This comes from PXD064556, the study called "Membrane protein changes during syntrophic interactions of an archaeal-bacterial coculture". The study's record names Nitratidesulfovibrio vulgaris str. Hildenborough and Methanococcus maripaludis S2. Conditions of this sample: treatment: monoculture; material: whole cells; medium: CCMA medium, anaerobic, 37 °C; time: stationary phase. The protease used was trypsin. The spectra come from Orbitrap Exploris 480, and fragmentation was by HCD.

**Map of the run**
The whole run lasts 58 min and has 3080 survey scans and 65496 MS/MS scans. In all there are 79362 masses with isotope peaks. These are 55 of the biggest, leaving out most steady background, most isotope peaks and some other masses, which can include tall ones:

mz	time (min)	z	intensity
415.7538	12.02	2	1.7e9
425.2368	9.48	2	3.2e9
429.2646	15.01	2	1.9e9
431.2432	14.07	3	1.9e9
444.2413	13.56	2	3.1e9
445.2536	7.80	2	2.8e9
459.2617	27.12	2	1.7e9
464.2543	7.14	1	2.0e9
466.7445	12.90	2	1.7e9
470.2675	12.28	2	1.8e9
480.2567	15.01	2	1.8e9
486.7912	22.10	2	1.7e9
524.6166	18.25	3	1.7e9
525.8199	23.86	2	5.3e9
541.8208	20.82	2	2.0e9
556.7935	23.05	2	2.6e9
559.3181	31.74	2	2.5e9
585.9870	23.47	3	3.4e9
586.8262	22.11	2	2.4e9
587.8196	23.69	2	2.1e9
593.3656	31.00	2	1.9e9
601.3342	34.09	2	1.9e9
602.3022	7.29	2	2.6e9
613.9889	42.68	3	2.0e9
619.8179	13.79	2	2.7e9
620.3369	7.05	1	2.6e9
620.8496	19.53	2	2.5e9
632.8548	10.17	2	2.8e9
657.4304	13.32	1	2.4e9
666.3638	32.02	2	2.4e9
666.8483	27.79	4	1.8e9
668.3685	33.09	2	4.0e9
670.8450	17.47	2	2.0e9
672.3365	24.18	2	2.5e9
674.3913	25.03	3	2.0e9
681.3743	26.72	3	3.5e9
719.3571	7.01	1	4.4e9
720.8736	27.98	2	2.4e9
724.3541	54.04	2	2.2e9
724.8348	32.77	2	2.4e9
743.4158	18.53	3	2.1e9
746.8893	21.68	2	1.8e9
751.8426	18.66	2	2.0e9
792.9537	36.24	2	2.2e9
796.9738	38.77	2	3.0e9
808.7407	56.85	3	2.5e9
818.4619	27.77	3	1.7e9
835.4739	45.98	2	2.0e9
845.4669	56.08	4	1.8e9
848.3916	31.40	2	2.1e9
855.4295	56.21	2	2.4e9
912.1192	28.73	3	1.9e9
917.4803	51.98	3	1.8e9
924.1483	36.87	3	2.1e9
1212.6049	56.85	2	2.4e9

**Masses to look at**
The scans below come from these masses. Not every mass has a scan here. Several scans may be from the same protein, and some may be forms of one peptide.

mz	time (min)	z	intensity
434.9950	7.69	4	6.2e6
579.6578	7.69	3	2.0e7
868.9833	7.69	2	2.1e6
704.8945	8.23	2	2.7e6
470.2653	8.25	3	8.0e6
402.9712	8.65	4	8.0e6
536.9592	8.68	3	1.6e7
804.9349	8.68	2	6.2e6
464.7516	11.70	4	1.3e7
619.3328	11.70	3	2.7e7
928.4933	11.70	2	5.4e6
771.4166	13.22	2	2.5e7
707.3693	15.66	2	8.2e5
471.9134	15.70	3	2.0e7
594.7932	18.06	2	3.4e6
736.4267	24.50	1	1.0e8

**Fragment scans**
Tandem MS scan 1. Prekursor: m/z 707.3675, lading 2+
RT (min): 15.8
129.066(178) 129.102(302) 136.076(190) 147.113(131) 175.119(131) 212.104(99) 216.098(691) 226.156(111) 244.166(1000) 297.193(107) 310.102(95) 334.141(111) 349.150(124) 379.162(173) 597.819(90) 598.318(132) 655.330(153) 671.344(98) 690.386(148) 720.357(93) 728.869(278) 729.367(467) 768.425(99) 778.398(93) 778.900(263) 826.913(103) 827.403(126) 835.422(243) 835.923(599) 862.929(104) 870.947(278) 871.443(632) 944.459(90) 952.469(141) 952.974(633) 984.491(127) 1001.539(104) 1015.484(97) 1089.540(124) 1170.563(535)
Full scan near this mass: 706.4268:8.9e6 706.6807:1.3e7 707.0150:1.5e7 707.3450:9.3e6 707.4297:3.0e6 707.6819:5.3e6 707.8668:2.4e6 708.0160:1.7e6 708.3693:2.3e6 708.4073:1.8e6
Putative peptide: GPGLSDKITDADPK
Chance of being right: 99%
Protein: 2,3-bisphosphoglycerate-independent phosphoglycerate mutase (apgM, Q6LXB3)
Explained peaks: y1-H2O at 129.102, y1 at 147.113, b3 at 212.104, y2-H2O at 226.156, y2 at 244.166, int. PGLSDK at 598.318, b7 at 655.330, b8 at 768.425, b10 at 984.491, y10 at 1089.540, b12 at 1170.563

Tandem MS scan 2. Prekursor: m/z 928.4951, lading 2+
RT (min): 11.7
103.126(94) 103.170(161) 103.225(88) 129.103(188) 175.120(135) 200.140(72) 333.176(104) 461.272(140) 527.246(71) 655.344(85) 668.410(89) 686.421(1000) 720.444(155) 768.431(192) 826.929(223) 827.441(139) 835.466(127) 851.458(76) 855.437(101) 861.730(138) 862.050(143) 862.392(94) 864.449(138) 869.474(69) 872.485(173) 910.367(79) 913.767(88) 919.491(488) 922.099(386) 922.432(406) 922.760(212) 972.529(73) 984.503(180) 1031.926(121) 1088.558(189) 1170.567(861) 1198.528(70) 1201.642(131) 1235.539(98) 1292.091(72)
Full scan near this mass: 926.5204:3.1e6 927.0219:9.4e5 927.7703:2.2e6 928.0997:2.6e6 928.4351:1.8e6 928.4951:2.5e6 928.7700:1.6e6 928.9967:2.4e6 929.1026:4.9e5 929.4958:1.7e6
Relative to scan 1, the neutral mass is about 442.26 Da heavier. Recurring here: scan 1's b7, b8, b10 and b12. Shifted by that mass: scan 1's y2 to 686.421 (y6 here).
Putative peptide: GPGLSDKITDADPKKEGK
Chance of being right: 99%
Protein: 2,3-bisphosphoglycerate-independent phosphoglycerate mutase (apgM, Q6LXB3)
Explained peaks: y1-H2O at 129.103, y3 at 333.176, y4 at 461.272, b6 at 527.246, b7 at 655.344, y6-H2O at 668.410, y6 at 686.421, b8 at 768.431, b16++ at 826.929, y16++ at 851.458, b17++ at 855.437, b9 at 869.474, y8 at 872.485, parent-H2O++ at 919.491, b10 at 984.503, y10 at 1088.558, b12 at 1170.567, y11 at 1201.642

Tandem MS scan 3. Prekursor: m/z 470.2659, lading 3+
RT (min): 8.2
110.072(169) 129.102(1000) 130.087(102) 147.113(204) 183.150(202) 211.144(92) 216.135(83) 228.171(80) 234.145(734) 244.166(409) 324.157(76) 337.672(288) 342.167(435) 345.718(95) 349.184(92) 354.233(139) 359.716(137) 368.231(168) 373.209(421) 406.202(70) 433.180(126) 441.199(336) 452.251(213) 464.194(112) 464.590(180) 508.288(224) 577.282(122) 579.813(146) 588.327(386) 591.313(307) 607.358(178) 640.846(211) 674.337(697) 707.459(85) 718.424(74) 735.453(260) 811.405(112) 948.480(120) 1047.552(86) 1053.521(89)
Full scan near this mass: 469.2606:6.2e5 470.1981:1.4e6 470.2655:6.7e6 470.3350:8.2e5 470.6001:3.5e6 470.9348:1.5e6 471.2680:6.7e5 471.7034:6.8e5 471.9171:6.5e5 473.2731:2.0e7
Putative peptide: KVKEIHPLDDSK
Chance of being right: 99%
Protein: 2,3-bisphosphoglycerate-independent phosphoglycerate mutase (apgM, Q6LXB3)
Explained peaks: Imm-H at 110.072, y1-H2O at 129.102, y1-NH3 at 130.087, y1 at 147.113, b2-NH3 at 211.144, y2-H2O at 216.135, b2 at 228.171, y2 at 234.145, y6++ at 337.672, b6-NH3++ at 359.716, b6++ at 368.231, y7++ at 406.202, int. PLDD at 441.199, parent-NH3+++ at 464.590, int. KEIH at 508.288, y5 at 577.282, b10-NH3++ at 579.813, b10++ at 588.327, y10++ at 591.313, y11++ at 640.846, y6 at 674.337, a6 at 707.459, b6-NH3 at 718.424, b6 at 735.453, y9 at 1053.521

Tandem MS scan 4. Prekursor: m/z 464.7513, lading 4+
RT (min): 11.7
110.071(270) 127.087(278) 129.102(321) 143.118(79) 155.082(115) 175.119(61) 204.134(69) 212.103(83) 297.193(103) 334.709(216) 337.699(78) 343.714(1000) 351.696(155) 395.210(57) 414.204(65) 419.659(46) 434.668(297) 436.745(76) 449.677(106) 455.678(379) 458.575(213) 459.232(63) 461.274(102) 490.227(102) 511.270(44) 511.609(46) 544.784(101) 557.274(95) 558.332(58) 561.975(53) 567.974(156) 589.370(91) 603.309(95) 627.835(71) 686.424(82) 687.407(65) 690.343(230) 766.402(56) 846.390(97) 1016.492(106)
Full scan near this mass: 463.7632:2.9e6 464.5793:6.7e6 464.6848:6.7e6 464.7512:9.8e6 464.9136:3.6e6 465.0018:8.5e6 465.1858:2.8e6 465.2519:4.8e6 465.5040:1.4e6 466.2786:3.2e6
Relative to scan 1, the neutral mass is about 442.26 Da heavier. Shared peaks include scan 1's b3. Moved by the same mass: scan 1's y1 to 589.370 (y5 here), y2 to 686.424 (y6 here).
Putative peptide: GPGLSDKITDADPKKEGK
Chance of being right: 99%
Protein: 2,3-bisphosphoglycerate-independent phosphoglycerate mutase (apgM, Q6LXB3)
Explained peaks: a2 at 127.087, y1-H2O at 129.102, b2 at 155.082, y2 at 204.134, b3 at 212.103, y6-H2O++ at 334.709, y6++ at 343.714, y8++ at 436.745, y4 at 461.274, y14+++ at 511.270, y14+++ M+1 at 511.609, y10++ at 544.784, y16+++ at 567.974, y5 at 589.370, y6 at 686.424, y14++ at 766.402

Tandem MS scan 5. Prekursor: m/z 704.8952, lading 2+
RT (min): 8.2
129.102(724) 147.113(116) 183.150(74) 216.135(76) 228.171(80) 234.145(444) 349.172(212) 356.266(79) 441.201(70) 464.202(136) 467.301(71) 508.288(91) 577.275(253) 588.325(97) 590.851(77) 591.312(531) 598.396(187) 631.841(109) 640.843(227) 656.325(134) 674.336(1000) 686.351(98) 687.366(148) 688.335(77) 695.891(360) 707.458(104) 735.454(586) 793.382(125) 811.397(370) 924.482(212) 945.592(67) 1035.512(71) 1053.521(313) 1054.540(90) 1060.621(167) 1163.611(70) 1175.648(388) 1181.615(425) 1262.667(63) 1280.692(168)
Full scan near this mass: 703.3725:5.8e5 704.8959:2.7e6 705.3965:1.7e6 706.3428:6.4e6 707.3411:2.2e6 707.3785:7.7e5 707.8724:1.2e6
The same neutral mass as scan 3, in a different charge state and at about the same time. Shared peaks include scan 3's b6, b10++, y1, y2, y6, y9, y10++ and y11++.
Putative peptide: KVKEIHPLDDSK
Chance of being right: 99%
Protein: 2,3-bisphosphoglycerate-independent phosphoglycerate mutase (apgM, Q6LXB3)
Explained peaks: y1-H2O at 129.102, y1 at 147.113, y2-H2O at 216.135, b2 at 228.171, y2 at 234.145, y3 at 349.172, b3 at 356.266, int. PLDD at 441.201, y4 at 464.202, b4-H2O at 467.301, int. KEIH at 508.288, b10++ at 588.325, y10++ at 591.312, b5 at 598.396, b11++ at 631.841, y11++ at 640.843, y6-H2O at 656.325, y6 at 674.336, parent-H2O++ at 695.891, a6 at 707.458, b6 at 735.454, y7-H2O at 793.382, y7 at 811.397, y8 at 924.482, b8 at 945.592, y9-H2O at 1035.512, y9 at 1053.521, b9 at 1060.621, y10-H2O at 1163.611, b10 at 1175.648, y10 at 1181.615, b11 at 1262.667, y11 at 1280.692

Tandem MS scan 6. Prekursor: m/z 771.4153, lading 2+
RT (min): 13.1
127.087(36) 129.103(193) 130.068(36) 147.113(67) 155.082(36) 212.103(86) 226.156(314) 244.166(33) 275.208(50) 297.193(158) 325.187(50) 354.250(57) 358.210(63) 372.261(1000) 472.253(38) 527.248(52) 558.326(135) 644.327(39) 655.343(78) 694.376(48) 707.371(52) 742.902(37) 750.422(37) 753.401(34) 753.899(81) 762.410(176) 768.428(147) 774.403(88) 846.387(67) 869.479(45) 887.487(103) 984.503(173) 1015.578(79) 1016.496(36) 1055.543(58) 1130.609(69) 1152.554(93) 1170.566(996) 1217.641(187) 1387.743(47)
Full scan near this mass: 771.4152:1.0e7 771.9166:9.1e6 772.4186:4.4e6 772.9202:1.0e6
Compared with scan 1, the neutral mass is about 128.10 Da heavier. The peaks in common include that scan's b3, b7, b8, b10, b12 and y1. Moved by the same mass: scan 1's y2 to 372.261 (y3 here), y10 to 1217.641 (y11 here).
Putative peptide: GPGLSDKITDADPKK
Chance of being right: 99%
Protein: 2,3-bisphosphoglycerate-independent phosphoglycerate mutase (apgM, Q6LXB3)
Explained peaks: a2 at 127.087, y1-H2O at 129.103, y1 at 147.113, b2 at 155.082, b3 at 212.103, int. PK at 226.156, y2 at 275.208, a4 at 297.193, b4 at 325.187, y3-H2O at 354.250, y3 at 372.261, b6 at 527.248, y5 at 558.326, b7 at 655.343, y13++ at 694.376, y14++ at 742.902, b8-H2O at 750.422, parent-H2O++ at 762.410, b8 at 768.428, y7 at 774.403, b9 at 869.479, y8 at 887.487, b10 at 984.503, y9 at 1015.578, b11 at 1055.543, y10 at 1130.609, b12-H2O at 1152.554, b12 at 1170.566, y11 at 1217.641, y13 at 1387.743

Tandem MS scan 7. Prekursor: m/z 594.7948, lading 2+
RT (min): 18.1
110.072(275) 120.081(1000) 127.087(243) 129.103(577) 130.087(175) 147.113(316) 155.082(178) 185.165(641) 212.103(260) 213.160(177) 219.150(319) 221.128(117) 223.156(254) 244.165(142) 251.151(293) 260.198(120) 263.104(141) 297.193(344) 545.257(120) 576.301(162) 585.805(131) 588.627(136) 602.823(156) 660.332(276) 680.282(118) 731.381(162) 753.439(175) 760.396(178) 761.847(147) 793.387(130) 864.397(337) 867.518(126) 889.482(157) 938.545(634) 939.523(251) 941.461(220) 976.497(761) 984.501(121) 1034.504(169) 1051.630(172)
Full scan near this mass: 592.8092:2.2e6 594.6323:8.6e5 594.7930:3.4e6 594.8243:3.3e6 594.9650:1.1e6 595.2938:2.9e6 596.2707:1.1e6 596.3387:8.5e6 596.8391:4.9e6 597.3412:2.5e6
Compared with scan 1, this peptide measures about 225.15 Da lighter. Recurring here: that scan's b3 and b10. Shifted by that mass: scan 1's y10 to 864.397 (y8 here).
Putative peptide: GPGLSDKITDAD
Chance of being right: 60%
Protein: 2,3-bisphosphoglycerate-independent phosphoglycerate mutase (apgM, Q6LXB3), if the peptide is right
Explained peaks: a2 at 127.087, b2 at 155.082, b3 at 212.103, y8 at 864.397, b10 at 984.501, y10 at 1034.504

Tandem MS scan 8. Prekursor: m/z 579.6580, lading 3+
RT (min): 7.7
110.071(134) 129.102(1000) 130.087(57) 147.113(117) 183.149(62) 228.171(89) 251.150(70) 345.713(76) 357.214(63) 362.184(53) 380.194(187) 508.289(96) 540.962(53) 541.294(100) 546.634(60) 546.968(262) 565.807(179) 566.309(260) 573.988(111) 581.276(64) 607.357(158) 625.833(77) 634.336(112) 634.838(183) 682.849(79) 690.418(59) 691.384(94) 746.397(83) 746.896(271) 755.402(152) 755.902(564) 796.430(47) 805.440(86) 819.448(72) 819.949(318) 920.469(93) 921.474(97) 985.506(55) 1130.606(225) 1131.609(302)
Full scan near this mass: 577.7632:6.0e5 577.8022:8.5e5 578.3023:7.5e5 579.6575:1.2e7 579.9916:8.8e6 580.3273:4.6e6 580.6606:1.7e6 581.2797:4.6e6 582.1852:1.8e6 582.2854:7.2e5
Putative peptide: VKEIHPLDDSKEAKK
Chance of being right: 99%
Protein: 2,3-bisphosphoglycerate-independent phosphoglycerate mutase (apgM, Q6LXB3)
Explained peaks: Imm-H at 110.071, y1-H2O at 129.102, y1-NH3 at 130.087, y1 at 147.113, b2 at 228.171, y6++ at 345.713, b3 at 357.214, int. EIH-H2O at 362.184, int. EIH at 380.194, int. KEIH at 508.289, y14+++ at 546.634, y10++ at 565.807, parent-NH3+++ at 573.988, b5 at 607.357, y11++ at 634.336, y6 at 690.418, y13-H2O++ at 746.397, y13++ at 755.402, y7 at 805.440, y14++ at 819.448, y8 at 920.469, y8 M+1 at 921.474, y10 at 1130.606, y10 M+1 at 1131.609

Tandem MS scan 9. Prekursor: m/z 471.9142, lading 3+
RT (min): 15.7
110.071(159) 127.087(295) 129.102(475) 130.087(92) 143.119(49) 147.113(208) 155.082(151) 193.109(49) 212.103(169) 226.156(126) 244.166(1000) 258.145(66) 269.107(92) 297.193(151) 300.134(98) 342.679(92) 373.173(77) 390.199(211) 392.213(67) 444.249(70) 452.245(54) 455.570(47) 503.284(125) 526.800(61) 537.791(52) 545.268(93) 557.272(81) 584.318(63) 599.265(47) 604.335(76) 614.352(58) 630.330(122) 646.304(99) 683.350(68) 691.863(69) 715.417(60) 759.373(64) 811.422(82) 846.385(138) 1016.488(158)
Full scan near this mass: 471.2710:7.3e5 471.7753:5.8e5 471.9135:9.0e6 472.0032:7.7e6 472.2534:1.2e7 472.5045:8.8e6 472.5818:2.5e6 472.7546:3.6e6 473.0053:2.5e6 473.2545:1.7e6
Same neutral mass as scan 1, at another charge and at about the same time. Shared peaks include scan 1's b3, y1 and y2.
Putative peptide: GPGLSDKITDADPK
Chance of being right: 99%
Protein: 2,3-bisphosphoglycerate-independent phosphoglycerate mutase (apgM, Q6LXB3)
Explained peaks: a2 at 127.087, y1-H2O at 129.102, y1-NH3 at 130.087, y1 at 147.113, b2 at 155.082, b3 at 212.103, y2-H2O at 226.156, y2 at 244.166, int. GLS at 258.145, int. GLSD at 373.173, y8++ at 444.249, y12++ at 630.330, y6 at 646.304
Likely co-fragmented peptide: HMKSDIVKLDNTINEK/4 at m/z 472.00, with b2 at 269.107, y3 at 390.199, y4 at 503.284, b5 at 599.265, y5 at 604.335

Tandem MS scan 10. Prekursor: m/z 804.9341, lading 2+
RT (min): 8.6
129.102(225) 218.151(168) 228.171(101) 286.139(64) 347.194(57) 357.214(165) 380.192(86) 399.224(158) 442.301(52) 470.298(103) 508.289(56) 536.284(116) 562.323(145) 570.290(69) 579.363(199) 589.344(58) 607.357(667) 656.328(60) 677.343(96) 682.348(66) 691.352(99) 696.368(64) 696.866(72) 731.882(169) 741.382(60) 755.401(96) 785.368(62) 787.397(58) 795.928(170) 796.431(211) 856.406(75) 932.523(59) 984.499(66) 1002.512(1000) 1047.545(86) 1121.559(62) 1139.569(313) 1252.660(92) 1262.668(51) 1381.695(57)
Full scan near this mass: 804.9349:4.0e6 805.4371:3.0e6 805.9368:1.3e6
Against scan 8, this peptide measures about 128.10 Da lighter. Recurring here: scan 8's b2, b3 and b5. Shifted by that mass, divided by the ion's charge: that scan's y6 to 562.323 (y5 here), y7 to 677.343 (y6 here), y10 to 1002.512 (y9 here), y11++ to 570.290 (y10++ here), y13++ to 691.352 (y12++ here).
Putative peptide: VKEIHPLDDSKEAK
Chance of being right: 99%
Protein: 2,3-bisphosphoglycerate-independent phosphoglycerate mutase (apgM, Q6LXB3)
Explained peaks: y1-H2O at 129.102, y2 at 218.151, b2 at 228.171, y3 at 347.194, b3 at 357.214, int. EIH at 380.192, a4 at 442.301, b4 at 470.298, int. KEIH at 508.289, y5 at 562.323, y10++ at 570.290, a5 at 579.363, b5-H2O at 589.344, b5 at 607.357, int. PLDDSK at 656.328, y6 at 677.343, y12-H2O++ at 682.348, y12++ at 691.352, b12++ at 696.368, b12++ M+1 at 696.866, b13++ at 731.882, y13++ at 755.401, parent-H2O++ at 795.928, parent-H2O++ M+1 at 796.431, b8 at 932.523, y9-H2O at 984.499, y9 at 1002.512, b9 at 1047.545, y10-H2O at 1121.559, y10 at 1139.569, y11 at 1252.660, b11 at 1262.668, y12 at 1381.695

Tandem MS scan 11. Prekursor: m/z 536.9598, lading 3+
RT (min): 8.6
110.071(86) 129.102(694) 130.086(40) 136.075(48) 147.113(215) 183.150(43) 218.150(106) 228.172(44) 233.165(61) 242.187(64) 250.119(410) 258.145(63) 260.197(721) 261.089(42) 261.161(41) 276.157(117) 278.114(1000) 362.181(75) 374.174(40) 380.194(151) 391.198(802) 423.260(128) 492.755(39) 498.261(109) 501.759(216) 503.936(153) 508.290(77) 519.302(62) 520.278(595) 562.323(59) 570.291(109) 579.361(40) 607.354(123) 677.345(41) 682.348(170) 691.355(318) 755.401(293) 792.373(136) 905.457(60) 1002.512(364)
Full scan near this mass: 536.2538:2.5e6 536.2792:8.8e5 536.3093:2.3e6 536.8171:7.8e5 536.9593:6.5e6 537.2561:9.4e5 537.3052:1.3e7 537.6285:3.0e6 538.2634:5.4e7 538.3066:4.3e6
The same neutral mass as scan 10, in a different charge state and at about the same time. Recurring here: that scan's b5, y2, y5, y6, y9, y10++, y12++ and y13++.
Putative peptide: VKEIHPLDDSKEAK
Chance of being right: 99%
Protein: 2,3-bisphosphoglycerate-independent phosphoglycerate mutase (apgM, Q6LXB3)
Explained peaks: Imm-H at 110.071, y1-H2O at 129.102, y1-NH3 at 130.086, y1 at 147.113, y2 at 218.150, b2 at 228.172, int. EIH-H2O at 362.181, int. EIH at 380.194, y9-H2O++ at 492.755, y9++ at 501.759, y13+++ at 503.936, int. KEIH at 508.290, y5 at 562.323, y10++ at 570.291, a5 at 579.361, b5 at 607.354, y6 at 677.345, y12-H2O++ at 682.348, y12++ at 691.355, y13++ at 755.401, y7 at 792.373, y8 at 905.457, y9 at 1002.512

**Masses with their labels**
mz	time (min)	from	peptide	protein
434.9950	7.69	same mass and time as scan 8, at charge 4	VKEIHPLDDSKEAKK	apgM
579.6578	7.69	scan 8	VKEIHPLDDSKEAKK	apgM
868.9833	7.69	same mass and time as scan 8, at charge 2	VKEIHPLDDSKEAKK	apgM
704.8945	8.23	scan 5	KVKEIHPLDDSK	apgM
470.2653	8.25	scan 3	KVKEIHPLDDSK	apgM
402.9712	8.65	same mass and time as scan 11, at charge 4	VKEIHPLDDSKEAK	apgM
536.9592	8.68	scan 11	VKEIHPLDDSKEAK	apgM
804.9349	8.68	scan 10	VKEIHPLDDSKEAK	apgM
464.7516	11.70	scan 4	GPGLSDKITDADPKKEGK	apgM
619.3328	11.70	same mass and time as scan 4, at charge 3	GPGLSDKITDADPKKEGK	apgM
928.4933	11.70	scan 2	GPGLSDKITDADPKKEGK	apgM
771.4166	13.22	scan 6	GPGLSDKITDADPKK	apgM
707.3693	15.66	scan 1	GPGLSDKITDADPK	apgM
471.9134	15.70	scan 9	GPGLSDKITDADPK	apgM
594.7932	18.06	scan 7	GPGLSDKITDAD (uncertain)	apgM, if the peptide is right
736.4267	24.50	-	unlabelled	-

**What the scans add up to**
- Scans 1, 2, 3, 4, 5, 6, 8, 9, 10 and 11: 6 peptides of 2,3-bisphosphoglycerate-independent phosphoglycerate mutase (apgM, Q6LXB3). These scans cover residues 149-182 of its 406 residues. Scan 7 may belong here too.